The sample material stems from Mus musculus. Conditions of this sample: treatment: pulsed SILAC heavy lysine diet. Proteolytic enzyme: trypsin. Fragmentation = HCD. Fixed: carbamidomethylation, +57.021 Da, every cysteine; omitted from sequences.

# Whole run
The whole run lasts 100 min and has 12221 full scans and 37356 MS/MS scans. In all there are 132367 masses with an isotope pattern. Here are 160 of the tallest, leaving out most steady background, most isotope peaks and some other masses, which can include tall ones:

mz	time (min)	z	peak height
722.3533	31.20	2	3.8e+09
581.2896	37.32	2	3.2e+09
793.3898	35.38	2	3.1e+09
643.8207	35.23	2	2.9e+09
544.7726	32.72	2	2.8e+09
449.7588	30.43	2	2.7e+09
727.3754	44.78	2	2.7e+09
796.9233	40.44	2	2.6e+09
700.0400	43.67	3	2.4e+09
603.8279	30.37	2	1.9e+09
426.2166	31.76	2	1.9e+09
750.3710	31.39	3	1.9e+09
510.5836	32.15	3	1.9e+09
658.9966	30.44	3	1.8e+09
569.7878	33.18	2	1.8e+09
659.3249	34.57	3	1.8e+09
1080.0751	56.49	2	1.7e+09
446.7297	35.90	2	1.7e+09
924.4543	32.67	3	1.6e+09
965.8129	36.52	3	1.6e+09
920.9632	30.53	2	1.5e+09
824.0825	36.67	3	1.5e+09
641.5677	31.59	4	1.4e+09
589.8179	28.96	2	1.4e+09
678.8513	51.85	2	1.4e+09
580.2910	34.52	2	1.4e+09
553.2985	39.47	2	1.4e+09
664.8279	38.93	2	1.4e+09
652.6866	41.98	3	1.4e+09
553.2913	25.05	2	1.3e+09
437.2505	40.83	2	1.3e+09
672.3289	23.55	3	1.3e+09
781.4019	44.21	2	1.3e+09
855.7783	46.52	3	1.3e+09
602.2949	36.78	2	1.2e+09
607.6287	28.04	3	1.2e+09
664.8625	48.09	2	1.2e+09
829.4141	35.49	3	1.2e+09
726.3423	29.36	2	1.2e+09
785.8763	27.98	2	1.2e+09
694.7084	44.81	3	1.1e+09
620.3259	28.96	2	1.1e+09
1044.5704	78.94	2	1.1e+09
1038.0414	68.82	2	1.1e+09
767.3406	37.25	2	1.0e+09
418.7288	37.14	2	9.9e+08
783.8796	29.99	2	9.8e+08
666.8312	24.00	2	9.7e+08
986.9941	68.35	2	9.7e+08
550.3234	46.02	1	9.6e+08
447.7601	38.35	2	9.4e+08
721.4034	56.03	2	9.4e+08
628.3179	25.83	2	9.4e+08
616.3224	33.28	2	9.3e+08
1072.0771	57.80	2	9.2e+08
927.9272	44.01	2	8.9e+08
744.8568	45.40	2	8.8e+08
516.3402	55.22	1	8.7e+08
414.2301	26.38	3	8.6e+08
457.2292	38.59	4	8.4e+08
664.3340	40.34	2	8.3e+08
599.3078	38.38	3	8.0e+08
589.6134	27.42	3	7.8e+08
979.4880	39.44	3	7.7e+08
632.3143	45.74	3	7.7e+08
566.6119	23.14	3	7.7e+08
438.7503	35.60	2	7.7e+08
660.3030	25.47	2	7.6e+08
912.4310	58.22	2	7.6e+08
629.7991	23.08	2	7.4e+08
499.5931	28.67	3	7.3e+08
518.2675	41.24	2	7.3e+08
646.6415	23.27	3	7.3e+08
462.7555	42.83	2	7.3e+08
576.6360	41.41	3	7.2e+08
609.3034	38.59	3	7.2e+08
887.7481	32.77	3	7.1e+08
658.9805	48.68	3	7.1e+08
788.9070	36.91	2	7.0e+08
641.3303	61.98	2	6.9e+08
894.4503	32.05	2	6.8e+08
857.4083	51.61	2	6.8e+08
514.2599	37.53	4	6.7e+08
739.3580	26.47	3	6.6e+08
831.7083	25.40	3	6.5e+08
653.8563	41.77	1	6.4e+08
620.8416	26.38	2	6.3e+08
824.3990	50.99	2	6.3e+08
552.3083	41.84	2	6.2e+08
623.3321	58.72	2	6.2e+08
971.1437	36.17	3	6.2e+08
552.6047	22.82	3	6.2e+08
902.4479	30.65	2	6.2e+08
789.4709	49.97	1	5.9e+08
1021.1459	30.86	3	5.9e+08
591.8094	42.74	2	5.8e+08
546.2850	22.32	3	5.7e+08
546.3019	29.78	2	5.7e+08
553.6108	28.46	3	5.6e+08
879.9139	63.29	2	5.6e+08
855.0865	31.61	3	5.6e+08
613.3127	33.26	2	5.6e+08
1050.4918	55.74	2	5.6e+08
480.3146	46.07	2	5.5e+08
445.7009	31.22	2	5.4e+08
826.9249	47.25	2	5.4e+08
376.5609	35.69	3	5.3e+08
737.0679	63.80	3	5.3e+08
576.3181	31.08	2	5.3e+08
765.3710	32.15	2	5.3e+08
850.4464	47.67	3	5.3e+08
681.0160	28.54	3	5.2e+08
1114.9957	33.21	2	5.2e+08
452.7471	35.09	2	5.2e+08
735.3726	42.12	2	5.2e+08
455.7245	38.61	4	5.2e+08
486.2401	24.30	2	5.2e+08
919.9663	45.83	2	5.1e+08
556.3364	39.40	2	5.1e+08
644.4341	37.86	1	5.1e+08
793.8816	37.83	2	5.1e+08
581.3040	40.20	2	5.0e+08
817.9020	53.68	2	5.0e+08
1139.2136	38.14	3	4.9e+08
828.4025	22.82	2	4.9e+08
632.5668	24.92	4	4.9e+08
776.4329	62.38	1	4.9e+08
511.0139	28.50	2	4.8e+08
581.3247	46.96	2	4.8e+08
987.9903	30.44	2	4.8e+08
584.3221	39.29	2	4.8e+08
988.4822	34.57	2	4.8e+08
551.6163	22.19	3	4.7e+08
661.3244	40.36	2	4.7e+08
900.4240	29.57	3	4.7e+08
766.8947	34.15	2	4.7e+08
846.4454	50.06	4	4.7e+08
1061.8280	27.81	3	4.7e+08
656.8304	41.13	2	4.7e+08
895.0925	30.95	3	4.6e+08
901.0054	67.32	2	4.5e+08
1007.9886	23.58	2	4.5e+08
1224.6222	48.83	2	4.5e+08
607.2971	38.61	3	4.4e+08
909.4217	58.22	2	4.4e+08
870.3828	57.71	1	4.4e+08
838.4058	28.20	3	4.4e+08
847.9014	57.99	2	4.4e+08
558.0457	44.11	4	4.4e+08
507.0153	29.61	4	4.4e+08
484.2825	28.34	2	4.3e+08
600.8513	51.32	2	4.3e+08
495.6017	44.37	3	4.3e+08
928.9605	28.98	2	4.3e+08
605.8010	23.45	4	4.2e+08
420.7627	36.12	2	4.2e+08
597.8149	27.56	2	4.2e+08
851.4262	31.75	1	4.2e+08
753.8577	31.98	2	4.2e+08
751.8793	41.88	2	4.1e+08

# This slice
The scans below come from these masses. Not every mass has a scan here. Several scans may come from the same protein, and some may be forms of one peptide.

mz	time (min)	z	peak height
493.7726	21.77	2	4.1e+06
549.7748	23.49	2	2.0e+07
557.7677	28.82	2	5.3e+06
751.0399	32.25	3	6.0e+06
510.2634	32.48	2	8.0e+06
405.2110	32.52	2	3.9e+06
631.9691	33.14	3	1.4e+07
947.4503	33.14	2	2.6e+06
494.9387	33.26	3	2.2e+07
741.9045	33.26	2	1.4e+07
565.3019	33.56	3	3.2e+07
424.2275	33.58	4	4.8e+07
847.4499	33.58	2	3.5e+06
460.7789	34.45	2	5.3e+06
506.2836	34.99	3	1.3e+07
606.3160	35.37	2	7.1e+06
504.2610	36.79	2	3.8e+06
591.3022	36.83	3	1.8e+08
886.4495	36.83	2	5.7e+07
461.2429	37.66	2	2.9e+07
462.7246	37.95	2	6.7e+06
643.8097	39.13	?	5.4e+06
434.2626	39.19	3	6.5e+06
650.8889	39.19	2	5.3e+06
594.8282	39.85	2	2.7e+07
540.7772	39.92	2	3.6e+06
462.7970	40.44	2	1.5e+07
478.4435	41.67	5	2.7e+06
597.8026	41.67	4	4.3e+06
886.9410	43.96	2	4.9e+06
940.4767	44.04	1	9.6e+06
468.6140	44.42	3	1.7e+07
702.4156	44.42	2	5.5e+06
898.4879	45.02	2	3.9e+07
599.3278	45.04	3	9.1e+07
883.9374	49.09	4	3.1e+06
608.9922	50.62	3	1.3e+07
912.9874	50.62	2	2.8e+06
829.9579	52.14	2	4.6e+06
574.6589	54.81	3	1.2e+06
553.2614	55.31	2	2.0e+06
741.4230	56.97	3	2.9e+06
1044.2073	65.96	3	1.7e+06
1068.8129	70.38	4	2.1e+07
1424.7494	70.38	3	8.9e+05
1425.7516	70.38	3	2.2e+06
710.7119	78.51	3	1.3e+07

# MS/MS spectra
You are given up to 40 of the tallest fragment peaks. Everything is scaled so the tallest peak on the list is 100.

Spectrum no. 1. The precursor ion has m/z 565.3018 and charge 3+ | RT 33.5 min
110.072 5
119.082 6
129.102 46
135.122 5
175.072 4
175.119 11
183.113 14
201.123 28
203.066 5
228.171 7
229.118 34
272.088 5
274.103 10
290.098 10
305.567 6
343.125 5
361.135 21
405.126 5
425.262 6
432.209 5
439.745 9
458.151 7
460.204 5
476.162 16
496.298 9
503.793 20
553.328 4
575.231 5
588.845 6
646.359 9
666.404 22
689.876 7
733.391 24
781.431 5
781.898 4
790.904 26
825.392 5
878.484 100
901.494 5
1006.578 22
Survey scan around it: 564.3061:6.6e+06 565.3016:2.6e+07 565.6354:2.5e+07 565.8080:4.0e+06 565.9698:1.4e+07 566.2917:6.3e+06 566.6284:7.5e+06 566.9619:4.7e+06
Peptide call: IDSSDAVKPDGIAHIR (prob. 0.99)
From: Collagen alpha-3(VI) chain (Col6a3, E9PWQ3)
What each peak is:
| m/z | ion |
|---|---|
| 110.072 | immonium H |
| 175.072 | int SS |
| 175.119 | y1 |
| 201.123 | a2 |
| 203.066 | int DS |
| 228.171 | int VK |
| 229.118 | b2 |
| 272.088 | int DSS-H2O |
| 274.103 | int SDA |
| 290.098 | int DSS |
| 361.135 | int SSDA |
| 405.126 | int DSSD |
| 425.262 | y3 |
| 439.745 | y8++ |
| 496.298 | y4 |
| 503.793 | y9++ |
| 553.328 | y10++ |
| 588.845 | y11++ |
| 646.359 | y12++ |
| 666.404 | y6 |
| 689.876 | y13++ |
| 733.391 | y14++ |
| 781.431 | y7 |
| 781.898 | y15-H2O++ |
| 790.904 | y15++ |
| 878.484 | y8 |
| 1006.578 | y9 |

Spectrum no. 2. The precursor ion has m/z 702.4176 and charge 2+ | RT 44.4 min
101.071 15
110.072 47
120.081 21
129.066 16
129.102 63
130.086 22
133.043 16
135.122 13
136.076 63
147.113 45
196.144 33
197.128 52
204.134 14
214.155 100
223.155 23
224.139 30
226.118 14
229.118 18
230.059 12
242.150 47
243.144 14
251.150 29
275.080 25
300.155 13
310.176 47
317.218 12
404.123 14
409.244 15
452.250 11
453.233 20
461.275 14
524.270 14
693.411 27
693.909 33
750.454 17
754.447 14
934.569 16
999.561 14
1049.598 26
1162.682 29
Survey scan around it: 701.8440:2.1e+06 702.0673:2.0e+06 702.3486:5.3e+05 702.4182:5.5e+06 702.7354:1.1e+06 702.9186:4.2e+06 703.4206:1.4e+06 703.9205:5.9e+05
Peptide call: QIIDAINKVVYK (prob. 0.99)
From: Collagen alpha-3(VI) chain (Col6a3, E9PWQ3)
What each peak is:
| m/z | ion |
|---|---|
| 101.071 | a1 |
| 129.102 | y1-H2O |
| 130.086 | y1-NH3 |
| 136.076 | immonium Y |
| 147.113 | y1 |
| 214.155 | a2 |
| 224.139 | b2-H2O |
| 229.118 | int ID |
| 242.150 | b2 |
| 243.144 | int NK |
| 300.155 | int IDA |
| 310.176 | y2 |
| 409.244 | y3 |
| 452.250 | b4-H2O |
| 453.233 | b4-NH3 |
| 524.270 | b5-NH3 |
| 693.411 | parent-H2O++ |
| 693.909 | parent-NH3++ |
| 750.454 | y6 |
| 934.569 | y8 |
| 1049.598 | y9 |
| 1162.682 | y10 |

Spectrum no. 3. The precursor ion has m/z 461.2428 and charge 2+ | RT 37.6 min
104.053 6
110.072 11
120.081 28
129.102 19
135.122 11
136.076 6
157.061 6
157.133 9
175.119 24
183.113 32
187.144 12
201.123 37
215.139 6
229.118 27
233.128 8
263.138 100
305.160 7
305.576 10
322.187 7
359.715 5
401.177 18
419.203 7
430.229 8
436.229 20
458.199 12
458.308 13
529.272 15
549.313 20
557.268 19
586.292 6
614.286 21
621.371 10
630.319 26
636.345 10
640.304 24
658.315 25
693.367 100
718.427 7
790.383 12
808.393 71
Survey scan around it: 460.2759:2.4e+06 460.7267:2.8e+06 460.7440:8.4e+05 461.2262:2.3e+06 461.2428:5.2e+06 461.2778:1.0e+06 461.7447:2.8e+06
Peptide call: LDGSINFR (prob. 0.99)
From: Collagen alpha-3(VI) chain (Col6a3, E9PWQ3)
What each peak is:
| m/z | ion |
|---|---|
| 120.081 | immonium F |
| 175.119 | y1 |
| 201.123 | a2 |
| 229.118 | b2 |
| 305.160 | y2-NH3 |
| 322.187 | y2 |
| 419.203 | y3-NH3 |
| 436.229 | y3 |
| 549.313 | y4 |
| 636.345 | y5 |
| 693.367 | y6 |
| 790.383 | y7-H2O |
| 808.393 | y7 |

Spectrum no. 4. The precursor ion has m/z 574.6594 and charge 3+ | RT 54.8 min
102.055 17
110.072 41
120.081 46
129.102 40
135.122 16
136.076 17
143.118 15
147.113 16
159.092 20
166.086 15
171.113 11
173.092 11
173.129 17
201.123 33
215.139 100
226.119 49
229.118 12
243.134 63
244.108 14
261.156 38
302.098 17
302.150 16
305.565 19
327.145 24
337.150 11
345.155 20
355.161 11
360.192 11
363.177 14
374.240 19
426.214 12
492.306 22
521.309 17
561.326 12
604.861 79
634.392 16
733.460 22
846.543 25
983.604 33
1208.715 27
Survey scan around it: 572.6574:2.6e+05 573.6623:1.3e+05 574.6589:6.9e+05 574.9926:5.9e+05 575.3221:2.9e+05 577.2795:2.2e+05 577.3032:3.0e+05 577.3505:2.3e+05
Peptide call: IEDGVPQHLVLFLGGK (prob. 0.99)
From: Collagen alpha-3(VI) chain (Col6a3, E9PWQ3)
What each peak is:
| m/z | ion |
|---|---|
| 102.055 | immonium E |
| 110.072 | immonium H |
| 120.081 | immonium F |
| 129.102 | y1-H2O |
| 143.118 | int LG-CO |
| 147.113 | y1 |
| 171.113 | int LG |
| 215.139 | a2 |
| 226.119 | int PQ |
| 243.134 | b2 |
| 261.156 | y3 |
| 302.098 | int EDG |
| 363.177 | int PQH |
| 374.240 | y4 |
| 492.306 | y9++ |
| 521.309 | y5 |
| 604.861 | y11++ |
| 634.392 | y6 |
| 733.460 | y7 |
| 846.543 | y8 |
| 983.604 | y9 |
| 1208.715 | y11 |

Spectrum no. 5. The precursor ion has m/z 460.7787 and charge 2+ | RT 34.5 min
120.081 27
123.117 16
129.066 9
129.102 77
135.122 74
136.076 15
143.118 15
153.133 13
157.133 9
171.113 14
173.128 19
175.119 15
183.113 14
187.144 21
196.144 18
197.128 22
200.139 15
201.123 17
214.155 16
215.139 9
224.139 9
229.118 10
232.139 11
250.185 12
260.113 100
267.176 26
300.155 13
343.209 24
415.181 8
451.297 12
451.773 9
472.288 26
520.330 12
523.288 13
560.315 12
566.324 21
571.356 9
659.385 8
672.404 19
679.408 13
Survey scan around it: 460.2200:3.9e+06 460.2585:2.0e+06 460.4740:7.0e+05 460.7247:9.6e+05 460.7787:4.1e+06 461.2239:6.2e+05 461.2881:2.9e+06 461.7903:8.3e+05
Compared with scan 2, this peptide measures about 483.28 Da lighter. Shifted by that mass: scan 2's y6 to 267.176 (y2 here), y8 to 451.297 (y4 here), y9 to 566.324 (y5 here), y10 to 679.408 (y6 here).
Peptide call: QIIDAINK[+6.0201] (prob. 0.99)
From: Collagen alpha-3(VI) chain (Col6a3, E9PWQ3)
What each peak is:
| m/z | ion |
|---|---|
| 135.122 | y1-H2O |
| 153.133 | y1 |
| 214.155 | a2 |
| 224.139 | b2-H2O |
| 267.176 | y2 |
| 451.297 | y4 |
| 451.773 | parent-H2O++ |
| 523.288 | b5-H2O |
| 566.324 | y5 |
| 679.408 | y6 |

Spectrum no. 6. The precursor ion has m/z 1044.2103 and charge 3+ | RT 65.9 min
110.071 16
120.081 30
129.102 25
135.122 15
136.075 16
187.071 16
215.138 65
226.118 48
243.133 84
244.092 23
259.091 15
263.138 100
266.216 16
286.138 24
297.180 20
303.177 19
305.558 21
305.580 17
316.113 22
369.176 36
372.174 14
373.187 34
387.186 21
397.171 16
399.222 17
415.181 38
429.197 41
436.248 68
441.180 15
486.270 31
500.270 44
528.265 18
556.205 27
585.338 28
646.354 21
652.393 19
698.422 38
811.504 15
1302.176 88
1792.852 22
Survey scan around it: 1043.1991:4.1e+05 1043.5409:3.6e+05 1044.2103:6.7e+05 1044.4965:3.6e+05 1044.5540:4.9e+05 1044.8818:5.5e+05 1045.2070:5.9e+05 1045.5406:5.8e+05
Peptide call: IEEGVPQFLVLISSGK[+6.0201]SDDEVDDSAVELK[+6.0201] (prob. 0.90)
From: Collagen alpha-3(VI) chain (Col6a3, E9PWQ3)
What each peak is:
| m/z | ion |
|---|---|
| 120.081 | immonium F |
| 135.122 | y1-H2O |
| 215.138 | a2 |
| 243.133 | b2 |
| 266.216 | y2 |
| 286.138 | int EGV |
| 316.113 | int EEG |
| 372.174 | b3 |
| 373.187 | int PQF |
| 387.186 | int SAVE |
| 415.181 | int EEGV |
| 429.197 | b4 |
| 486.270 | int PQFL |
| 500.270 | a5 |
| 528.265 | b5 |
| 585.338 | int PQFLV |
| 652.393 | y6 |
| 698.422 | int PQFLVL |
| 1302.176 | y24++ |
| 1792.852 | y17 |

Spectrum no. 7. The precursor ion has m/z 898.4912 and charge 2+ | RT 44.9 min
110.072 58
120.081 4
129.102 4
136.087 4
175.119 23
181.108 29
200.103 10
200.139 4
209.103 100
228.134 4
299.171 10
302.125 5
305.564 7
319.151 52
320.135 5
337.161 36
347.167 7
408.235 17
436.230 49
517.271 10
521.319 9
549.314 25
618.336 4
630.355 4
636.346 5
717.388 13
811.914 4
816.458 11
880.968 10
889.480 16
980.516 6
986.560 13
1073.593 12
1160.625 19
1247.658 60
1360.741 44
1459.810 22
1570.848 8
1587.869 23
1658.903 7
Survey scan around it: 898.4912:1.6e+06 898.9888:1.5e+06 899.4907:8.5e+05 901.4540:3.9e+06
Peptide call: HAQVISSSGIVSLGIGDR (prob. 0.99)
From: Collagen alpha-3(VI) chain (Col6a3, E9PWQ3)
What each peak is:
| m/z | ion |
|---|---|
| 110.072 | immonium H |
| 175.119 | y1 |
| 181.108 | a2 |
| 200.103 | int AQ |
| 200.139 | int QV-CO |
| 209.103 | b2 |
| 228.134 | int QV |
| 299.171 | int AQV |
| 319.151 | b3-H2O |
| 320.135 | b3-NH3 |
| 337.161 | b3 |
| 347.167 | y3 |
| 408.235 | a4 |
| 436.230 | b4 |
| 517.271 | y5 |
| 521.319 | a5 |
| 549.314 | b5 |
| 618.336 | b6-H2O |
| 630.355 | y6 |
| 636.346 | b6 |
| 717.388 | y7 |
| 816.458 | y8 |
| 889.480 | parent-H2O++ |
| 980.516 | b10 |
| 986.560 | y10 |
| 1073.593 | y11 |
| 1160.625 | y12 |
| 1247.658 | y13 |
| 1360.741 | y14 |
| 1459.810 | y15 |
| 1570.848 | y16-NH3 |
| 1587.869 | y16 |
| 1658.903 | y17 |

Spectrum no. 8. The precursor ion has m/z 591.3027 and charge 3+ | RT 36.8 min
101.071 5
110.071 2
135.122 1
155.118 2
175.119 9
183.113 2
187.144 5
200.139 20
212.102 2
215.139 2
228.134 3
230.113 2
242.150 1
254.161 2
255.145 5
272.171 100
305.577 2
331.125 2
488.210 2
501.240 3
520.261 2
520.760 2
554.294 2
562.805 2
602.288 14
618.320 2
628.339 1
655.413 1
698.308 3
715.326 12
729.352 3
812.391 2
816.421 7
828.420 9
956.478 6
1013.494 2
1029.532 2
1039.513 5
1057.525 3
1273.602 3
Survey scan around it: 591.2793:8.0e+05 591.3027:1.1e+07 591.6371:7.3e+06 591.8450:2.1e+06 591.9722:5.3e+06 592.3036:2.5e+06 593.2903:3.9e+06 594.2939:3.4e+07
Peptide call: NIDRTDLQTITNDPR (prob. 0.99)
From: Collagen alpha-3(VI) chain (Col6a3, E9PWQ3)
What each peak is:
| m/z | ion |
|---|---|
| 101.071 | immonium Q |
| 175.119 | y1 |
| 187.144 | int TI-CO |
| 200.139 | a2 |
| 212.102 | int QT-H2O |
| 215.139 | int TI |
| 228.134 | b2 |
| 230.113 | int QT |
| 242.150 | int LQ |
| 254.161 | y2-H2O |
| 255.145 | y2-NH3 |
| 272.171 | y2 |
| 331.125 | int TND |
| 488.210 | int DRTD |
| 501.240 | y4 |
| 520.261 | b9-H2O++ |
| 520.760 | b9-H2O++ M+1 |
| 602.288 | y5 |
| 698.308 | b6-NH3 |
| 816.421 | y7 |
| 828.420 | b7 |
| 956.478 | b8 |
| 1029.532 | a9 |
| 1039.513 | b9-H2O |
| 1057.525 | b9 |

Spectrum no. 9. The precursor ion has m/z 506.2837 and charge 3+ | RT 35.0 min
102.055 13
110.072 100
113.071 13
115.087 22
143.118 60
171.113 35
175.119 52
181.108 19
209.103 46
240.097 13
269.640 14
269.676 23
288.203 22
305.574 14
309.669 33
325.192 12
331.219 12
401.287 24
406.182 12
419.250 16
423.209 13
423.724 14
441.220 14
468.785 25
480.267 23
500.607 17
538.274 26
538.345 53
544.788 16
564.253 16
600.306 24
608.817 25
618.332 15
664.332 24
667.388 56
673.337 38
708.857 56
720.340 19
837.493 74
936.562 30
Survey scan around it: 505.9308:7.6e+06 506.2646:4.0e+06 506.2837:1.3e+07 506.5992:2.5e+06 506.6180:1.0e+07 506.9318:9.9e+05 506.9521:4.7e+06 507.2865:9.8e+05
Peptide call: HANTR[+0.9840]VGIEHLLR (prob. 0.90)
From: Collagen alpha-3(VI) chain (Col6a3, E9PWQ3)
What each peak is:
| m/z | ion |
|---|---|
| 102.055 | immonium E |
| 110.072 | immonium H |
| 143.118 | int GI-CO |
| 171.113 | int GI |
| 175.119 | y1 |
| 181.108 | a2 |
| 209.103 | b2 |
| 269.676 | y4++ |
| 288.203 | y2 |
| 325.192 | y5-H2O++ |
| 401.287 | y3 |
| 406.182 | b4-H2O |
| 419.250 | y7++ |
| 468.785 | y8++ |
| 500.607 | parent-NH3+++ |
| 538.345 | y4 |
| 564.253 | b5-NH3 |
| 667.388 | y5 |
| 720.340 | b7-NH3 |
| 837.493 | y7 |
| 936.562 | y8 |

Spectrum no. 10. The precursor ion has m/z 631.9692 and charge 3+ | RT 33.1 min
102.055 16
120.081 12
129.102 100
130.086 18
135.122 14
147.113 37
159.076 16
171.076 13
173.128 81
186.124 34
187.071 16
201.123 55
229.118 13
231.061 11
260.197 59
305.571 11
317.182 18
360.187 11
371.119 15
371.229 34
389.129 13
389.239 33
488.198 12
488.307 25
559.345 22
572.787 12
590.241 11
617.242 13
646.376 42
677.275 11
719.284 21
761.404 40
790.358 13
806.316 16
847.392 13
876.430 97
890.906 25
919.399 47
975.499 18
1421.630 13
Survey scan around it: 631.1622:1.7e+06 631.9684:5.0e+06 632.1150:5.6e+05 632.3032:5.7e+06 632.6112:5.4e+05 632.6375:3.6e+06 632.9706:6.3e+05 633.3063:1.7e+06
Peptide call: ISSGKSDDEVDDSAVELK (prob. 0.99)
From: Collagen alpha-3(VI) chain (Col6a3, E9PWQ3)
What each peak is:
| m/z | ion |
|---|---|
| 102.055 | immonium E |
| 129.102 | y1-H2O |
| 130.086 | y1-NH3 |
| 147.113 | y1 |
| 159.076 | int SA |
| 173.128 | a2 |
| 186.124 | int GK |
| 201.123 | b2 |
| 229.118 | int EV |
| 231.061 | int DD |
| 260.197 | y2 |
| 360.187 | int SSGK |
| 371.229 | y3-H2O |
| 389.129 | int DDSA |
| 389.239 | y3 |
| 488.307 | y4 |
| 559.345 | y5 |
| 646.376 | y6 |
| 761.404 | y7 |
| 790.358 | b8 |
| 847.392 | y16++ |
| 876.430 | y8 |
| 890.906 | y17++ |
| 919.399 | b9 |
| 975.499 | y9 |
| 1421.630 | y13 |

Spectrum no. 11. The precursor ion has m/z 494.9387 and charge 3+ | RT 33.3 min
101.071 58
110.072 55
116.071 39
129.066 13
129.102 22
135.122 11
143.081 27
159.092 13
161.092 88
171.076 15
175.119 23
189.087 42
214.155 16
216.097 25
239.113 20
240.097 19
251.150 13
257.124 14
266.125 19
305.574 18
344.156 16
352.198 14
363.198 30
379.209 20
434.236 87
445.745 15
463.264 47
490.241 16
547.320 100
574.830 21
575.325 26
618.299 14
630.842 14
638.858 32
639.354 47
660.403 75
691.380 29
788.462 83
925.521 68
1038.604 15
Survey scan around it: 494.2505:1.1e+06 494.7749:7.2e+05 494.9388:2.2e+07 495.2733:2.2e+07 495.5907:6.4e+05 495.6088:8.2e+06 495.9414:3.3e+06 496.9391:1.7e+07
Peptide call: TSQQIHQILASTR (prob. 0.99)
From: Collagen alpha-3(VI) chain (Col6a3, E9PWQ3)
What each peak is:
| m/z | ion |
|---|---|
| 101.071 | immonium Q |
| 110.072 | immonium H |
| 161.092 | a2 |
| 171.076 | b2-H2O |
| 175.119 | y1 |
| 189.087 | b2 |
| 216.097 | int SQ |
| 251.150 | int IH |
| 257.124 | int QQ |
| 266.125 | int HQ |
| 344.156 | int SQQ |
| 363.198 | y3 |
| 379.209 | int QIH |
| 434.236 | y4 |
| 463.264 | y8++ |
| 547.320 | y5 |
| 574.830 | y10-H2O++ |
| 575.325 | y10-NH3++ |
| 638.858 | y11-H2O++ |
| 639.354 | y11-NH3++ |
| 660.403 | y6 |
| 691.380 | y12++ |
| 788.462 | y7 |
| 925.521 | y8 |
| 1038.604 | y9 |

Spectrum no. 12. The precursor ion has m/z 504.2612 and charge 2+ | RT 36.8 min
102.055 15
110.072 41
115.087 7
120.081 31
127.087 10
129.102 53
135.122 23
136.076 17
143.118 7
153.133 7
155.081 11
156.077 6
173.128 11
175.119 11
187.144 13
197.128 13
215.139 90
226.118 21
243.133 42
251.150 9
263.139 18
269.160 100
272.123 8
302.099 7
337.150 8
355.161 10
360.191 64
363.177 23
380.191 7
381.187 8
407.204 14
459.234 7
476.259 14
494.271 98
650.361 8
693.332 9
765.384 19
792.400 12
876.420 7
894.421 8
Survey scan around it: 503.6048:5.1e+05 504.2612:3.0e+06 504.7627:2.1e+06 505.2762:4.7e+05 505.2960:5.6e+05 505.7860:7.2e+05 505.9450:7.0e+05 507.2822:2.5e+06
Against scan 4, the neutral mass is about 714.45 Da lighter. The peaks in common include that scan's b2. Moved by the same mass: that scan's y9 to 269.160 (y2 here), y11 to 494.271 (y4 here).
Peptide call: IEDGVPQHL (prob. 0.99)
From: Collagen alpha-3(VI) chain (Col6a3, E9PWQ3)
What each peak is:
| m/z | ion |
|---|---|
| 102.055 | immonium E |
| 110.072 | immonium H |
| 197.128 | int VP |
| 215.139 | a2 |
| 226.118 | int PQ |
| 243.133 | b2 |
| 251.150 | y2-H2O |
| 269.160 | y2 |
| 272.123 | int DGV |
| 302.099 | int EDG |
| 363.177 | int PQH |
| 380.191 | y3-NH3 |
| 476.259 | y4-H2O |
| 494.271 | y4 |
| 650.361 | y6 |
| 765.384 | y7 |
| 876.420 | b8 |

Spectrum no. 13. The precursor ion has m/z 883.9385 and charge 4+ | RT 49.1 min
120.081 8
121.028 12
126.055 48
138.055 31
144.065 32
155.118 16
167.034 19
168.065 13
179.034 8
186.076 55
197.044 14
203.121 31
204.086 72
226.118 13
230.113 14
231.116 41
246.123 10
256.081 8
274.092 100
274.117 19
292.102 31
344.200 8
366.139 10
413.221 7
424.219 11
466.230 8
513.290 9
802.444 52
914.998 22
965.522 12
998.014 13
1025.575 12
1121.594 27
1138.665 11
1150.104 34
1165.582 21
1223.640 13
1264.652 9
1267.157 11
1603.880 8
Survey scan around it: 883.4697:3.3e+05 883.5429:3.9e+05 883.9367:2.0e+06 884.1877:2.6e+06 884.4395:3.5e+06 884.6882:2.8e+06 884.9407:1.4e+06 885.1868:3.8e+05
Peptide call: unknown

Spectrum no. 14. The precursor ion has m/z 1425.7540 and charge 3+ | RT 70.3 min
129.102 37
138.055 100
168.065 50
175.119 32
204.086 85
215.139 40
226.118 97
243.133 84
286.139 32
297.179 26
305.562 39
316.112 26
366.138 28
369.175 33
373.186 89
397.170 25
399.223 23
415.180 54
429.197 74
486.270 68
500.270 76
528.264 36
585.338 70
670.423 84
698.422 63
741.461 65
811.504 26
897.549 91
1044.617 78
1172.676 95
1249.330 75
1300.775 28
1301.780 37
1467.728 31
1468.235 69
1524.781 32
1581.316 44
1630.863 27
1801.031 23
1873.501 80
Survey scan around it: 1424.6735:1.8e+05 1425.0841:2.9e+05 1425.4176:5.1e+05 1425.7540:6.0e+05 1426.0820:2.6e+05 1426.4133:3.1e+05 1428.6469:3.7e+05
Peptide call: IEEGVPQFLVLISSGKSDDEVDDSAVELKQFGVAPLTIAR at M+3 (prob. 0.75); alternatively IEEGVPQFLVLISSGKSDDEVDDSAVELKQ[+0.9840]FGVAPLTIAR at M+2 (prob. 0.10)
A deamidated peptide is hard to tell from a heavier isotope of the unmodified one.
From: Collagen alpha-3(VI) chain (Col6a3, E9PWQ3)
What each peak is under the best match:
| m/z | ion |
|---|---|
| 175.119 | y1 |
| 215.139 | a2 |
| 243.133 | b2 |
| 286.139 | int EGV |
| 316.112 | int EEG |
| 373.186 | int PQF |
| 415.180 | int EEGV |
| 429.197 | b4 |
| 486.270 | int PQFL |
| 500.270 | a5 |
| 528.264 | b5 |
| 585.338 | int PQFLV |
| 670.423 | y6 |
| 698.422 | y13-H2O++ |
| 741.461 | y7 |
| 897.549 | y9 |
| 1044.617 | y10 |
| 1172.676 | y11 |
| 1300.775 | y12 |
| 1301.780 | y12 M+1 |
| 1467.728 | y28++ |
| 1468.235 | y28++ M+1 |

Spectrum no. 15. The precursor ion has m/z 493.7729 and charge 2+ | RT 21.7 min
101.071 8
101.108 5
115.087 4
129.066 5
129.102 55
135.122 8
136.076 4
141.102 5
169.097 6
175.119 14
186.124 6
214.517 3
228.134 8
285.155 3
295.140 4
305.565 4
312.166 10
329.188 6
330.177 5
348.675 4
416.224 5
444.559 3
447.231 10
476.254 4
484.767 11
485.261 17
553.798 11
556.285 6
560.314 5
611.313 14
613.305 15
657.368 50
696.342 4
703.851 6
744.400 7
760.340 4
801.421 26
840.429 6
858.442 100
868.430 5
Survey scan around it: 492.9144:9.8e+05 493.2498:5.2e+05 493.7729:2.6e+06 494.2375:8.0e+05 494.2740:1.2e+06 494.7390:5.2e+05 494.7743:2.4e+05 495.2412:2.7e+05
Peptide call: KGGSPLNTGR (prob. 0.99)
From: Collagen alpha-3(VI) chain (Col6a3, E9PWQ3)
What each peak is:
| m/z | ion |
|---|---|
| 101.108 | a1 |
| 169.097 | b2-NH3 |
| 175.119 | y1 |
| 186.124 | b2 |
| 228.134 | int LN |
| 312.166 | b4-H2O |
| 329.188 | y6++ |
| 330.177 | b4 |
| 447.231 | y4 |
| 484.767 | parent-H2O++ |
| 485.261 | parent-NH3++ |
| 560.314 | y5 |
| 657.368 | y6 |
| 744.400 | y7 |
| 801.421 | y8 |
| 840.429 | y9-H2O |
| 858.442 | y9 |

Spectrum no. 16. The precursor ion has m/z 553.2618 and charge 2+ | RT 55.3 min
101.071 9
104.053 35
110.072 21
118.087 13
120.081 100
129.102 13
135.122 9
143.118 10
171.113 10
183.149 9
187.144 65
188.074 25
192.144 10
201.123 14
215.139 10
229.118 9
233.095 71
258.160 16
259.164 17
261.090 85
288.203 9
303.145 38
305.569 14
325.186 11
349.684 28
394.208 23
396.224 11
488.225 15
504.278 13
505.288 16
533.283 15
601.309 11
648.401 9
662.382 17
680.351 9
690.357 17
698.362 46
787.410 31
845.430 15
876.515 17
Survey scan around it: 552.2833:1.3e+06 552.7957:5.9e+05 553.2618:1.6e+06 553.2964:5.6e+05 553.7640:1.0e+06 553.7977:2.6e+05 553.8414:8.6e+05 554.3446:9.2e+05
Peptide call: MEFPLNAHF (prob. 0.99)
From: Collagen alpha-3(VI) chain (Col6a3, E9PWQ3)
What each peak is:
| m/z | ion |
|---|---|
| 104.053 | immonium M |
| 110.072 | immonium H |
| 120.081 | immonium F |
| 233.095 | a2 |
| 261.090 | b2 |
| 303.145 | y2 |
| 325.186 | int PLN |
| 349.684 | y6++ |
| 396.224 | int PLNA |
| 488.225 | y4 |
| 533.283 | int PLNAH |
| 601.309 | y5 |
| 698.362 | y6 |
| 845.430 | y7 |

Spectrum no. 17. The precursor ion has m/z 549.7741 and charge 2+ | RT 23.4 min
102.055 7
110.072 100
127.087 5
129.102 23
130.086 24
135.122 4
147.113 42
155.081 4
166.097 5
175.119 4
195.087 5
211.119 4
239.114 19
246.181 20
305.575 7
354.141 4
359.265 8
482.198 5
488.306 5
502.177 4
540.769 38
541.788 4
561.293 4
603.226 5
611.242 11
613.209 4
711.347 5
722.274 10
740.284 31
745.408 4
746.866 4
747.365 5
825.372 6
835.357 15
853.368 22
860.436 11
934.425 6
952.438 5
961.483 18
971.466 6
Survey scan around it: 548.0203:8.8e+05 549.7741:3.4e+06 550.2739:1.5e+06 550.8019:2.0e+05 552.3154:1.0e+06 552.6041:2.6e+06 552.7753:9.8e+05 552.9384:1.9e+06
Peptide call: HTDQEELVK (prob. 0.99)
From: Collagen alpha-3(VI) chain (Col6a3, E9PWQ3)
What each peak is:
| m/z | ion |
|---|---|
| 102.055 | immonium E |
| 110.072 | immonium H |
| 129.102 | y1-H2O |
| 130.086 | y1-NH3 |
| 147.113 | y1 |
| 211.119 | a2 |
| 239.114 | b2 |
| 246.181 | y2 |
| 354.141 | b3 |
| 359.265 | y3 |
| 482.198 | b4 |
| 488.306 | y4 |
| 502.177 | int DQEE |
| 540.769 | parent-H2O++ |
| 611.242 | b5 |
| 722.274 | b6-H2O |
| 740.284 | b6 |
| 745.408 | y6 |
| 825.372 | a7 |
| 835.357 | b7-H2O |
| 853.368 | b7 |
| 860.436 | y7 |
| 934.425 | b8-H2O |
| 952.438 | b8 |
| 961.483 | y8 |

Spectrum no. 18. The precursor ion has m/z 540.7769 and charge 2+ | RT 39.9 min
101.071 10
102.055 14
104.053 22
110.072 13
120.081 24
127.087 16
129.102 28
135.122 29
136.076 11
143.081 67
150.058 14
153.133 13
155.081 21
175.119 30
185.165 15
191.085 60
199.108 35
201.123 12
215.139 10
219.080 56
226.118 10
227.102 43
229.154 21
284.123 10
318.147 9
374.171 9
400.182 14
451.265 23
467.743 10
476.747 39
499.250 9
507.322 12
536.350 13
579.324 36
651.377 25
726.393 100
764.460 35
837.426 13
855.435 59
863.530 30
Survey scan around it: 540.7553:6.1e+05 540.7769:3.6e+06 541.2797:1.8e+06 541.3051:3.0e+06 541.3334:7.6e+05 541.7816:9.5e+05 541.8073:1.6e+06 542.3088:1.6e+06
Peptide call: AGPEFQYIR (prob. 0.99)
From: Collagen alpha-3(VI) chain (Col6a3, E9PWQ3)
What each peak is:
| m/z | ion |
|---|---|
| 101.071 | a2 |
| 102.055 | immonium E |
| 120.081 | immonium F |
| 136.076 | immonium Y |
| 175.119 | y1 |
| 226.118 | b3 |
| 284.123 | int GPE |
| 374.171 | int PEF |
| 451.265 | y3 |
| 467.743 | y7-H2O++ |
| 476.747 | y7++ |
| 579.324 | y4 |
| 726.393 | y5 |
| 837.426 | y6-H2O |
| 855.435 | y6 |

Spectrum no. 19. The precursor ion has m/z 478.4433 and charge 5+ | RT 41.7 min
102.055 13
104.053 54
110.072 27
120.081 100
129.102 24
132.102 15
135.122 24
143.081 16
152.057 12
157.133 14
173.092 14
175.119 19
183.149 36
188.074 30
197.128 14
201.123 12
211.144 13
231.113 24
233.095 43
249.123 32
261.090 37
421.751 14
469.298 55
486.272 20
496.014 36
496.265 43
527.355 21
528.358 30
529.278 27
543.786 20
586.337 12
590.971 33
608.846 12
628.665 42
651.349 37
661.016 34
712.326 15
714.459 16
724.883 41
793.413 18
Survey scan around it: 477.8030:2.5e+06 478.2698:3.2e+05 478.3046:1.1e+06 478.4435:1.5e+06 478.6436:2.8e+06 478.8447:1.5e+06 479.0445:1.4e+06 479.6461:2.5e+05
Peptide call: MEFPLNAHFSKDEVQNAVRR (prob. 0.99)
From: Collagen alpha-3(VI) chain (Col6a3, E9PWQ3)
What each peak is:
| m/z | ion |
|---|---|
| 102.055 | immonium E |
| 104.053 | immonium M |
| 110.072 | immonium H |
| 120.081 | immonium F |
| 175.119 | y1 |
| 183.149 | int PL-CO |
| 211.144 | int PL |
| 233.095 | a2 |
| 261.090 | b2 |
| 421.751 | y7++ |
| 486.272 | y8++ |
| 529.278 | y13+++ |
| 543.786 | y9++ |
| 590.971 | y15+++ |
| 628.665 | y16+++ |
| 651.349 | y11++ |
| 661.016 | y17+++ |
| 724.883 | y12++ |
| 793.413 | y13++ |

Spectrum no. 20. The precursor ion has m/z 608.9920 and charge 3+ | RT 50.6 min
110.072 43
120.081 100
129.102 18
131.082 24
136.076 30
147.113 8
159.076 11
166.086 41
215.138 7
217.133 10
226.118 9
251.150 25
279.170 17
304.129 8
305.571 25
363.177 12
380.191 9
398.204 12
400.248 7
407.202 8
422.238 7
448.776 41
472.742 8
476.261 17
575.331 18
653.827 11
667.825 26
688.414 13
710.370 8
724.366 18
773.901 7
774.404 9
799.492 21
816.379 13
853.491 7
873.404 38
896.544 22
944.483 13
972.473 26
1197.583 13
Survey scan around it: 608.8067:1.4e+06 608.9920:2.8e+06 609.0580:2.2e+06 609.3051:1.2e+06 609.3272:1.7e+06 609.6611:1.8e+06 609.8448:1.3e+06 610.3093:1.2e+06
Peptide call: SAGSRIEDGVPQHLVLF (prob. 0.99)
From: Collagen alpha-3(VI) chain (Col6a3, E9PWQ3)
What each peak is:
| m/z | ion |
|---|---|
| 110.072 | immonium H |
| 120.081 | immonium F |
| 131.082 | a2 |
| 159.076 | b2 |
| 166.086 | y1 |
| 226.118 | int PQ |
| 251.150 | int HL |
| 279.170 | y2 |
| 363.177 | int PQH |
| 476.261 | int PQHL |
| 575.331 | int PQHLV |
| 667.825 | b13++ |
| 688.414 | int PQHLVL |
| 724.366 | b14++ |
| 773.901 | b15++ |
| 774.404 | b15++ M+1 |
| 816.379 | b8 |
| 853.491 | y7 |
| 873.404 | b9 |
| 944.483 | a10 |
| 972.473 | b10 |
| 1197.583 | b12 |

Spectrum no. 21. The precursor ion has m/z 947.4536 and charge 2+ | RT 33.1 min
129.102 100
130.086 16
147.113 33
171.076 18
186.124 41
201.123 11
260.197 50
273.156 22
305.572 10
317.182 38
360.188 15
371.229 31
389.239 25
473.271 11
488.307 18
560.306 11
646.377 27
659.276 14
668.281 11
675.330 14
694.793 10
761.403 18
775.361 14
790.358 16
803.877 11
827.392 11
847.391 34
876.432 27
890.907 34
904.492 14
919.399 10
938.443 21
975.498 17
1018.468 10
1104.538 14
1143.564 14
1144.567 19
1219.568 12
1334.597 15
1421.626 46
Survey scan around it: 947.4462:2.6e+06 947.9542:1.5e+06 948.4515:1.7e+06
The same neutral mass as scan 10, at another charge and at about the same time. Shared peaks include that scan's y4, y6, y7, y8, y9, y13, y16++ and y17++.
Peptide call: ISSGKSDDEVDDSAVELK (prob. 0.99)
From: Collagen alpha-3(VI) chain (Col6a3, E9PWQ3)
What each peak is:
| m/z | ion |
|---|---|
| 129.102 | y1-H2O |
| 130.086 | y1-NH3 |
| 147.113 | y1 |
| 186.124 | int GK |
| 201.123 | b2 |
| 260.197 | y2 |
| 273.156 | int SGK |
| 360.188 | int SSGK |
| 371.229 | y3-H2O |
| 389.239 | y3 |
| 473.271 | b5 |
| 488.307 | y4 |
| 560.306 | b6 |
| 646.377 | y6 |
| 659.276 | b13-H2O++ |
| 668.281 | b13++ |
| 675.330 | b7 |
| 694.793 | b14-H2O++ |
| 761.403 | y7 |
| 775.361 | y14++ |
| 790.358 | b8 |
| 803.877 | y15++ |
| 847.391 | y16++ |
| 876.432 | y8 |
| 890.907 | y17++ |
| 919.399 | b9 |
| 938.443 | parent-H2O++ |
| 975.498 | y9 |
| 1018.468 | b10 |
| 1104.538 | y10 |
| 1219.568 | y11 |
| 1334.597 | y12 |
| 1421.626 | y13 |

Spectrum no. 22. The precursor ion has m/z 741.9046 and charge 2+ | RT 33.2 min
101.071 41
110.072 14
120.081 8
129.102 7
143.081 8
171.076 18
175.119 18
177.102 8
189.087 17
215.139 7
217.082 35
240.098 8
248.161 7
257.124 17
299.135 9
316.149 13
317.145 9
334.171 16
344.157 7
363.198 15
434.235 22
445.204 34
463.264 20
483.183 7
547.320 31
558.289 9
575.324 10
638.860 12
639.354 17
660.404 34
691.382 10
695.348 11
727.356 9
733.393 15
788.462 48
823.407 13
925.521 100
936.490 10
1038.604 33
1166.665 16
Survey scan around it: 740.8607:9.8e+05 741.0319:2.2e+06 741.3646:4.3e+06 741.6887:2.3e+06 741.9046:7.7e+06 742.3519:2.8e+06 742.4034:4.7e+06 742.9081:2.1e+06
The same neutral mass as scan 11, at another charge and at about the same time. The peaks in common include scan 11's y4, y5, y6, y7, y8, y8++, y9 and y12++.
Peptide call: TSQQIHQILASTR (prob. 0.99)
From: Collagen alpha-3(VI) chain (Col6a3, E9PWQ3)
What each peak is:
| m/z | ion |
|---|---|
| 101.071 | immonium Q |
| 110.072 | immonium H |
| 171.076 | b2-H2O |
| 175.119 | y1 |
| 189.087 | b2 |
| 257.124 | int QQ |
| 299.135 | b3-H2O |
| 317.145 | b3 |
| 344.157 | int SQQ |
| 363.198 | y3 |
| 434.235 | y4 |
| 445.204 | b4 |
| 463.264 | y8++ |
| 547.320 | y5 |
| 558.289 | b5 |
| 575.324 | y10-NH3++ |
| 638.860 | y11-H2O++ |
| 639.354 | y11-NH3++ |
| 660.404 | y6 |
| 691.382 | y12++ |
| 695.348 | b6 |
| 733.393 | parent-NH3++ |
| 788.462 | y7 |
| 823.407 | b7 |
| 925.521 | y8 |
| 936.490 | b8 |
| 1038.604 | y9 |
| 1166.665 | y10 |

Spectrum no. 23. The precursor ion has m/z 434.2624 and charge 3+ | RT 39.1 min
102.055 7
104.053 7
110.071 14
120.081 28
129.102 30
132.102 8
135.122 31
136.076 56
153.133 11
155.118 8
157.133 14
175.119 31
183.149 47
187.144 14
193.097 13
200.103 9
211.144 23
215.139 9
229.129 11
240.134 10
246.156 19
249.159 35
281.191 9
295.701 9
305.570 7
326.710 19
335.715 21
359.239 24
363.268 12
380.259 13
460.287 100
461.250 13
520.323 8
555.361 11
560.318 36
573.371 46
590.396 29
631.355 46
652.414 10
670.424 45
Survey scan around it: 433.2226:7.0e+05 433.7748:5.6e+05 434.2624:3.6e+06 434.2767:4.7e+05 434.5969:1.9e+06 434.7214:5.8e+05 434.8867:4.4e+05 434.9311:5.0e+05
Peptide call: KQFGVAPLTIAR (prob. 0.99)
From: Collagen alpha-3(VI) chain (Col6a3, E9PWQ3)
What each peak is:
| m/z | ion |
|---|---|
| 120.081 | b2-H2O++ |
| 175.119 | y1 |
| 183.149 | int PL-CO |
| 187.144 | int LT-CO |
| 211.144 | int PL |
| 215.139 | int LT |
| 229.129 | y2-NH3 |
| 240.134 | b2-NH3 |
| 246.156 | y2 |
| 326.710 | y6-H2O++ |
| 335.715 | y6++ |
| 359.239 | y3 |
| 460.287 | y4 |
| 461.250 | b4 |
| 555.361 | y5-H2O |
| 560.318 | b5 |
| 573.371 | y5 |
| 631.355 | b6 |
| 652.414 | y6-H2O |
| 670.424 | y6 |

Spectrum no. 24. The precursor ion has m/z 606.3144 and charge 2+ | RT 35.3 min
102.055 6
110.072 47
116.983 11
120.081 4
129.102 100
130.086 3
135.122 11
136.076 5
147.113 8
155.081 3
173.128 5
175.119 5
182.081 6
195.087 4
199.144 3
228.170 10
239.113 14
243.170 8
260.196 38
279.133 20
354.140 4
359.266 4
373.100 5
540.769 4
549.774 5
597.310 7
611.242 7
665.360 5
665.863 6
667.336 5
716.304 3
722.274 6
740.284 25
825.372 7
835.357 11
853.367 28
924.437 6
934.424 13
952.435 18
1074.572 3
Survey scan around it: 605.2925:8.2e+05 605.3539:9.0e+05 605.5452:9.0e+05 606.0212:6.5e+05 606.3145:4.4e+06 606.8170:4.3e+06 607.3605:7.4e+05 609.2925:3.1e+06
Against scan 17, the neutral mass is about 113.08 Da heavier. The peaks in common include scan 17's b2, b3, b5, b6, b7 and b8. Moved by the same mass: scan 17's y1 to 260.196 (y2 here), y2 to 359.266 (y3 here), y8 to 1074.572 (y9 here).
Peptide call: HTDQEELVKI (prob. 0.99)
From: Collagen alpha-3(VI) chain (Col6a3, E9PWQ3)
What each peak is:
| m/z | ion |
|---|---|
| 102.055 | immonium E |
| 110.072 | immonium H |
| 228.170 | int VK |
| 239.113 | b2 |
| 243.170 | y2-NH3 |
| 260.196 | y2 |
| 354.140 | b3 |
| 359.266 | y3 |
| 540.769 | b9++ |
| 597.310 | parent-H2O++ |
| 611.242 | b5 |
| 722.274 | b6-H2O |
| 740.284 | b6 |
| 825.372 | a7 |
| 835.357 | b7-H2O |
| 853.367 | b7 |
| 924.437 | a8 |
| 934.424 | b8-H2O |
| 952.435 | b8 |
| 1074.572 | y9 |

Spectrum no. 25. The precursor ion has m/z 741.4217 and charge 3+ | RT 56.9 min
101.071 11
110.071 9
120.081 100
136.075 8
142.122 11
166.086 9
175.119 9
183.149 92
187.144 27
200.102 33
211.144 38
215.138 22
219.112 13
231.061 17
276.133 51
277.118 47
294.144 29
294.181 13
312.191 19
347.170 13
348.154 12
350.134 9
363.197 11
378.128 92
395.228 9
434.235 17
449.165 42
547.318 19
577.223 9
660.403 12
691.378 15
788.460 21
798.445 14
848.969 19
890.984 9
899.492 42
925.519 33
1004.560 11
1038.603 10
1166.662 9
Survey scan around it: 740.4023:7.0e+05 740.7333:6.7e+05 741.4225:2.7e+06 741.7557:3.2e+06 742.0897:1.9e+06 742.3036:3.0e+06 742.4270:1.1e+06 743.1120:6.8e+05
Compared with scan 22, the neutral mass is about 739.45 Da heavier. Recurring here: scan 22's y4, y5, y6, y7, y8, y9, y10 and y12++.
Peptide call: LTPITTLTSQQIHQILASTR (prob. 0.99)
From: Collagen alpha-3(VI) chain (Col6a3, E9PWQ3)
What each peak is:
| m/z | ion |
|---|---|
| 101.071 | immonium Q |
| 110.071 | immonium H |
| 175.119 | y1 |
| 187.144 | a2 |
| 215.138 | b2 |
| 294.181 | b3-H2O |
| 312.191 | b3 |
| 363.197 | y3 |
| 434.235 | y4 |
| 547.318 | y5 |
| 660.403 | y6 |
| 691.378 | y12++ |
| 788.460 | y7 |
| 798.445 | y14++ |
| 848.969 | y15++ |
| 890.984 | y16-NH3++ |
| 899.492 | y16++ |
| 925.519 | y8 |
| 1004.560 | y18++ |
| 1038.603 | y9 |
| 1166.662 | y10 |

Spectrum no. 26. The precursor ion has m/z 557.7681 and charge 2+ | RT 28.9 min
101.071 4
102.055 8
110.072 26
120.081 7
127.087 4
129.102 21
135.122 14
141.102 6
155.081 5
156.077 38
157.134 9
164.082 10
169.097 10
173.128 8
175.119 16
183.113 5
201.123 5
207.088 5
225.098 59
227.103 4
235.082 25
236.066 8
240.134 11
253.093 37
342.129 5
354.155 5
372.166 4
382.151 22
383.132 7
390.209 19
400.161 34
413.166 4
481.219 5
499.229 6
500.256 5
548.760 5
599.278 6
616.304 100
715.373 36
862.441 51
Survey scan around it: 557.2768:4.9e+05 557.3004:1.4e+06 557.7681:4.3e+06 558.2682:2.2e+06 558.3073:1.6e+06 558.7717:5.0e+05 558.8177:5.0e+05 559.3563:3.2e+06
Peptide call: N[+0.9840]HFVPEAGSR (prob. 0.99)
From: Collagen alpha-3(VI) chain (Col6a3, E9PWQ3)
What each peak is:
| m/z | ion |
|---|---|
| 102.055 | immonium E |
| 110.072 | immonium H |
| 120.081 | immonium F |
| 175.119 | y1 |
| 225.098 | a2 |
| 227.103 | int PE |
| 235.082 | b2-H2O |
| 236.066 | b2-NH3 |
| 253.093 | b2 |
| 372.166 | a3 |
| 382.151 | b3-H2O |
| 383.132 | b3-NH3 |
| 390.209 | y4 |
| 400.161 | b3 |
| 481.219 | b4-H2O |
| 499.229 | b4 |
| 500.256 | y9++ |
| 548.760 | parent-H2O++ |
| 599.278 | y6-NH3 |
| 616.304 | y6 |
| 715.373 | y7 |
| 862.441 | y8 |

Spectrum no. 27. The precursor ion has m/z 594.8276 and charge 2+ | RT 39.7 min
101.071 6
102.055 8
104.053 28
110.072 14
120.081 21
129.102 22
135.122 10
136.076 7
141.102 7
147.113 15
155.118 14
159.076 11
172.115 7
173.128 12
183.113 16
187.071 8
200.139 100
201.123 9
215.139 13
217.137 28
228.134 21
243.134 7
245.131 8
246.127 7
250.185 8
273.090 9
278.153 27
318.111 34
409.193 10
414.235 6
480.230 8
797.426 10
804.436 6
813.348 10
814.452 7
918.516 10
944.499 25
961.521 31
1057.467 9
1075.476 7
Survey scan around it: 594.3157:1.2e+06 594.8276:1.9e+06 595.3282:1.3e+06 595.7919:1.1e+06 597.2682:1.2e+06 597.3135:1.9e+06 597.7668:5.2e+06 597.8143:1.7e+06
Peptide call: NIFQR[+0.9840]PLGSR (prob. 0.35)
From: Collagen alpha-3(VI) chain (Col6a3, E9PWQ3), if the peptide is right
What each peak is:
| m/z | ion |
|---|---|
| 101.071 | immonium Q |
| 120.081 | immonium F |
| 200.139 | a2 |
| 228.134 | b2 |
| 797.426 | y7-NH3 |
| 814.452 | y7 |
| 944.499 | y8-NH3 |
| 961.521 | y8 |

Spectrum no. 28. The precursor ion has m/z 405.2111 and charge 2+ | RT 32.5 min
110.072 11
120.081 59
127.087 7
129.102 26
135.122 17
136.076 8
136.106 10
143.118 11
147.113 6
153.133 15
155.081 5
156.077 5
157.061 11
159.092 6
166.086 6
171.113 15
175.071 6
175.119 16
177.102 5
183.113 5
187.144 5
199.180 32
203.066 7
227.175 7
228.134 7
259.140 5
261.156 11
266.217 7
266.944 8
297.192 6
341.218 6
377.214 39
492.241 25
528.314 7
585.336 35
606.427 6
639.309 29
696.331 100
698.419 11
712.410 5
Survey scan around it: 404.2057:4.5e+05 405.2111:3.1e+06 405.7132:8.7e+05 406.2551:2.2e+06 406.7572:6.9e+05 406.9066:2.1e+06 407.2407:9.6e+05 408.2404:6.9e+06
Peptide call: IGFDTTR (prob. 0.99)
From: Collagen alpha-3(VI) chain (Col6a3, E9PWQ3)
What each peak is:
| m/z | ion |
|---|---|
| 120.081 | immonium F |
| 143.118 | a2 |
| 171.113 | b2 |
| 175.119 | y1 |
| 259.140 | y2-NH3 |
| 377.214 | y3 |
| 492.241 | y4 |
| 639.309 | y5 |
| 696.331 | y6 |

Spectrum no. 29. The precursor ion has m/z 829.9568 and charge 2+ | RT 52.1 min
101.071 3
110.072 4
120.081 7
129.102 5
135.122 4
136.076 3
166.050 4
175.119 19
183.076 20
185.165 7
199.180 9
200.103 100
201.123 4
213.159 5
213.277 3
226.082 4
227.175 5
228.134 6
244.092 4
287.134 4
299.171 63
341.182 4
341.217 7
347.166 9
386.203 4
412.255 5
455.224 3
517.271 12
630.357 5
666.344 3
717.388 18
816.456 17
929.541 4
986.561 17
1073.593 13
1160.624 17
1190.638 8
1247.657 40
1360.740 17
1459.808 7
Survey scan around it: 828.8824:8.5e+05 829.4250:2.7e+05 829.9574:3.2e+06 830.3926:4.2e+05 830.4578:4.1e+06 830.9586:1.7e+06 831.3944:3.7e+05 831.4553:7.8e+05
Relative to scan 7, the neutral mass is about 137.07 Da lighter. The peaks in common include that scan's y7, y8, y10, y11, y12, y13, y14 and y15. Moved by the same mass: that scan's b5 to 412.255 (b4 here).
Peptide call: AQVISSSGIVSLGIGDR (prob. 0.99)
From: Collagen alpha-3(VI) chain (Col6a3, E9PWQ3)
What each peak is:
| m/z | ion |
|---|---|
| 101.071 | immonium Q |
| 175.119 | y1 |
| 183.076 | b2-NH3 |
| 185.165 | int VI-CO |
| 200.103 | b2 |
| 201.123 | int IS |
| 213.159 | int VI |
| 228.134 | int QV |
| 299.171 | b3 |
| 341.217 | int QVI |
| 347.166 | y3 |
| 412.255 | b4 |
| 517.271 | y5 |
| 630.357 | y6 |
| 717.388 | y7 |
| 816.456 | y8 |
| 929.541 | y9 |
| 986.561 | y10 |
| 1073.593 | y11 |
| 1160.624 | y12 |
| 1247.657 | y13 |
| 1360.740 | y14 |
| 1459.808 | y15 |

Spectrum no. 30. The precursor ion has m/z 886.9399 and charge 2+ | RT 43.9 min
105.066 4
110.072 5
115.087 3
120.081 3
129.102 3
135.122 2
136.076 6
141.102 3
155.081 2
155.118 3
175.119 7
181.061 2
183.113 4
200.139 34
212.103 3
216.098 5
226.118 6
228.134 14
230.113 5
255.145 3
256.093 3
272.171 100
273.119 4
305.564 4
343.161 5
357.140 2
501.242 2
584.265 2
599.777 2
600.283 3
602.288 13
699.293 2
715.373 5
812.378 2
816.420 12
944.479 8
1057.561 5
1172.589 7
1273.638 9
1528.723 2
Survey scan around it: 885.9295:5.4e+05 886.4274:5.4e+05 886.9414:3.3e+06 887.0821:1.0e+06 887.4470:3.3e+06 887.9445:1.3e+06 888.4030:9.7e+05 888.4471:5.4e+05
Against scan 8, the neutral mass is about 0.98 Da heavier. The peaks in common include scan 8's b2, y1, y2, y4, y5 and y7.
Peptide call: NIDR[+0.9840]TDLQTITNDPR (prob. 0.99)
From: Collagen alpha-3(VI) chain (Col6a3, E9PWQ3)
What each peak is:
| m/z | ion |
|---|---|
| 175.119 | y1 |
| 200.139 | a2 |
| 212.103 | int QT-H2O |
| 216.098 | int TN |
| 228.134 | b2 |
| 230.113 | int QT |
| 255.145 | y2-NH3 |
| 272.171 | y2 |
| 273.119 | int DR[+0.9840] |
| 343.161 | b3 |
| 501.242 | y4 |
| 584.265 | b5-NH3 |
| 602.288 | y5 |
| 699.293 | b6-NH3 |
| 715.373 | y6 |
| 812.378 | b7-NH3 |
| 816.420 | y7 |
| 944.479 | y8 |
| 1057.561 | y9 |
| 1172.589 | y10 |
| 1273.638 | y11 |
| 1528.723 | y13-NH3 |

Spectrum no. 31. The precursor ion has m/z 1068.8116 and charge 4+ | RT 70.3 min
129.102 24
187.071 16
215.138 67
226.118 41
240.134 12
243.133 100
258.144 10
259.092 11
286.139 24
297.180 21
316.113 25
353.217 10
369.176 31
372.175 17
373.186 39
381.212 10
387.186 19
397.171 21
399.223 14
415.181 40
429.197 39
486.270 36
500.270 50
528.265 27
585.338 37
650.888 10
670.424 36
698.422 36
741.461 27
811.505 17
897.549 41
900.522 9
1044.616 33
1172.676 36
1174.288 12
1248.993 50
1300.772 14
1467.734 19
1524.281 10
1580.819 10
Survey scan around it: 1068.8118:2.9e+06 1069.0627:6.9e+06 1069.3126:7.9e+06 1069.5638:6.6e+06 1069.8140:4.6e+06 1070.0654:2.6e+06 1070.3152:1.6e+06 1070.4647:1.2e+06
Relative to scan 6, the neutral mass is about 1141.61 Da heavier. Shared peaks include that scan's b2, b3, b4 and b5.
Peptide call: IEEGVPQFLVLISSGKSDDEVDDSAVELKQFGVAPLTIAR (prob. 0.90)
From: Collagen alpha-3(VI) chain (Col6a3, E9PWQ3)
What each peak is:
| m/z | ion |
|---|---|
| 187.071 | int EG |
| 215.138 | a2 |
| 226.118 | int PQ |
| 240.134 | int SAV-H2O |
| 243.133 | b2 |
| 258.144 | int SAV |
| 259.092 | int EE |
| 286.139 | int EGV |
| 316.113 | int EEG |
| 372.175 | b3 |
| 373.186 | int PQF |
| 387.186 | int SAVE |
| 415.181 | int EEGV |
| 429.197 | b4 |
| 486.270 | int PQFL |
| 500.270 | a5 |
| 528.265 | b5 |
| 585.338 | int PQFLV |
| 650.888 | y12++ |
| 670.424 | y6 |
| 698.422 | y13-H2O++ |
| 741.461 | y7 |
| 897.549 | y9 |
| 900.522 | y17++ |
| 1044.616 | y10 |
| 1172.676 | y11 |
| 1248.993 | y35+++ |
| 1300.772 | y12 |
| 1467.734 | y28++ |
| 1524.281 | y29++ |
| 1580.819 | y30++ |

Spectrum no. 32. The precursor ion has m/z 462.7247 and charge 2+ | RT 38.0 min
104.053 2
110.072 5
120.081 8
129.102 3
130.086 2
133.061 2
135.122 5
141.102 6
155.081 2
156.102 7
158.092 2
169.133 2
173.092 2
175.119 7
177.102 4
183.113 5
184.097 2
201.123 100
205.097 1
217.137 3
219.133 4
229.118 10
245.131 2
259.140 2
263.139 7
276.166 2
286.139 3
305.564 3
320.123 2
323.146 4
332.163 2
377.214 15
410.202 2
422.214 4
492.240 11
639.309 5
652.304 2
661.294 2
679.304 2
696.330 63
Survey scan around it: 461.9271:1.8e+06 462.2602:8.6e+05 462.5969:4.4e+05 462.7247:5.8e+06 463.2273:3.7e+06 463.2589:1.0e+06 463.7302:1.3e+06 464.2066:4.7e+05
Relative to scan 28, this peptide measures about 115.03 Da heavier. Recurring here: scan 28's y1, y3, y4, y5 and y6. Shifted by that mass: that scan's b2 to 286.139 (b3 here).
Peptide call: DIGFDTTR (prob. 0.99)
From: Collagen alpha-3(VI) chain (Col6a3, E9PWQ3)
What each peak is:
| m/z | ion |
|---|---|
| 120.081 | immonium F |
| 158.092 | y1-NH3 |
| 175.119 | y1 |
| 177.102 | int GF-CO |
| 201.123 | a2 |
| 205.097 | int GF |
| 229.118 | b2 |
| 259.140 | y2-NH3 |
| 276.166 | y2 |
| 286.139 | b3 |
| 320.123 | int GFD |
| 377.214 | y3 |
| 492.240 | y4 |
| 639.309 | y5 |
| 679.304 | y6-NH3 |
| 696.330 | y6 |

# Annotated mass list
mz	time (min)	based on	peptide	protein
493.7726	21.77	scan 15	KGGSPLNTGR	Col6a3
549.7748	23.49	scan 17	HTDQEELVK	Col6a3
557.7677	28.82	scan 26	N[+0.9840]HFVPEAGSR	Col6a3
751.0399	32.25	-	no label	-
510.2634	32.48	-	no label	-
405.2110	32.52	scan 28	IGFDTTR	Col6a3
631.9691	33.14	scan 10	ISSGKSDDEVDDSAVELK	Col6a3
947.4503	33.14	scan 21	ISSGKSDDEVDDSAVELK	Col6a3
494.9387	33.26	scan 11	TSQQIHQILASTR	Col6a3
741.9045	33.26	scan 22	TSQQIHQILASTR	Col6a3
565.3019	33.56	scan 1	IDSSDAVKPDGIAHIR	Col6a3
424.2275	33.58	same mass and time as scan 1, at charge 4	IDSSDAVKPDGIAHIR	Col6a3
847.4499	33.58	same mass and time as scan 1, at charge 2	IDSSDAVKPDGIAHIR	Col6a3
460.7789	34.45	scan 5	QIIDAINK[+6.0201]	Col6a3
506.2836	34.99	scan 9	HANTR[+0.9840]VGIEHLLR	Col6a3
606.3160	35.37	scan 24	HTDQEELVKI	Col6a3
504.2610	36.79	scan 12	IEDGVPQHL	Col6a3
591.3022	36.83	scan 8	NIDRTDLQTITNDPR	Col6a3
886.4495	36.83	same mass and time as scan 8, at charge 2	NIDRTDLQTITNDPR	Col6a3
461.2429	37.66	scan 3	LDGSINFR	Col6a3
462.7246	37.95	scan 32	DIGFDTTR	Col6a3
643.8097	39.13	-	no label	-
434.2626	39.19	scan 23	KQFGVAPLTIAR	Col6a3
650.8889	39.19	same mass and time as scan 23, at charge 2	KQFGVAPLTIAR	Col6a3
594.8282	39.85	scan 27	NIFQR[+0.9840]PLGSR (only a guess)	Col6a3, if the peptide is right
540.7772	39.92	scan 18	AGPEFQYIR	Col6a3
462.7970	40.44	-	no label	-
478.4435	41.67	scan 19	MEFPLNAHFSKDEVQNAVRR	Col6a3
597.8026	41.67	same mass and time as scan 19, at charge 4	MEFPLNAHFSKDEVQNAVRR	Col6a3
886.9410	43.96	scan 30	NIDR[+0.9840]TDLQTITNDPR	Col6a3
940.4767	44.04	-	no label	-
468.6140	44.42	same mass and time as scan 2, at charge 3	QIIDAINKVVYK	Col6a3
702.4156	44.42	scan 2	QIIDAINKVVYK	Col6a3
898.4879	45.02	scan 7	HAQVISSSGIVSLGIGDR	Col6a3
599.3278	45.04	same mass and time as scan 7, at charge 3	HAQVISSSGIVSLGIGDR	Col6a3
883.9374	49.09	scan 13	no label	-
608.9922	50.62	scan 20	SAGSRIEDGVPQHLVLF	Col6a3
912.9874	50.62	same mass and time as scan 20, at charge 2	SAGSRIEDGVPQHLVLF	Col6a3
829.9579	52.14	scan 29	AQVISSSGIVSLGIGDR	Col6a3
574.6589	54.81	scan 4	IEDGVPQHLVLFLGGK	Col6a3
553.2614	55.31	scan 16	MEFPLNAHF	Col6a3
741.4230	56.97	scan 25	LTPITTLTSQQIHQILASTR	Col6a3
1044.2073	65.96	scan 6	IEEGVPQFLVLISSGK[+6.0201]SDDEVDDSAVELK[+6.0201]	Col6a3
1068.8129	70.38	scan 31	IEEGVPQFLVLISSGKSDDEVDDSAVELKQFGVAPLTIAR	Col6a3
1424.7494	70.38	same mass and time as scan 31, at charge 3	IEEGVPQFLVLISSGKSDDEVDDSAVELKQFGVAPLTIAR	Col6a3
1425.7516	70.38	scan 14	IEEGVPQFLVLISSGKSDDEVDDSAVELKQFGVAPLTIAR at M+3 (uncertain)	Col6a3
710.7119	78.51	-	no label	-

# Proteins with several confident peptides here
- Scans 1, 2, 3, 4, 5, 6, 7, 8, 9, 10, 11, 12, 14, 15, 16, 17, 18, 19, 20, 21, 22, 23, 24, 25, 26, 28, 29, 30, 31 and 32: 26 peptides of Collagen alpha-3(VI) chain (Col6a3, E9PWQ3). These scans cover residues 1241-1249, 1260-1267, 1279-1298, 1329-1378, 1402-1421, 1438-1453, 1506-1515, 1528-1548, 1556-1588, 1641-1648, 1698-1709 and 1713-1735 of its 3284 residues. Scan 27 may belong here too.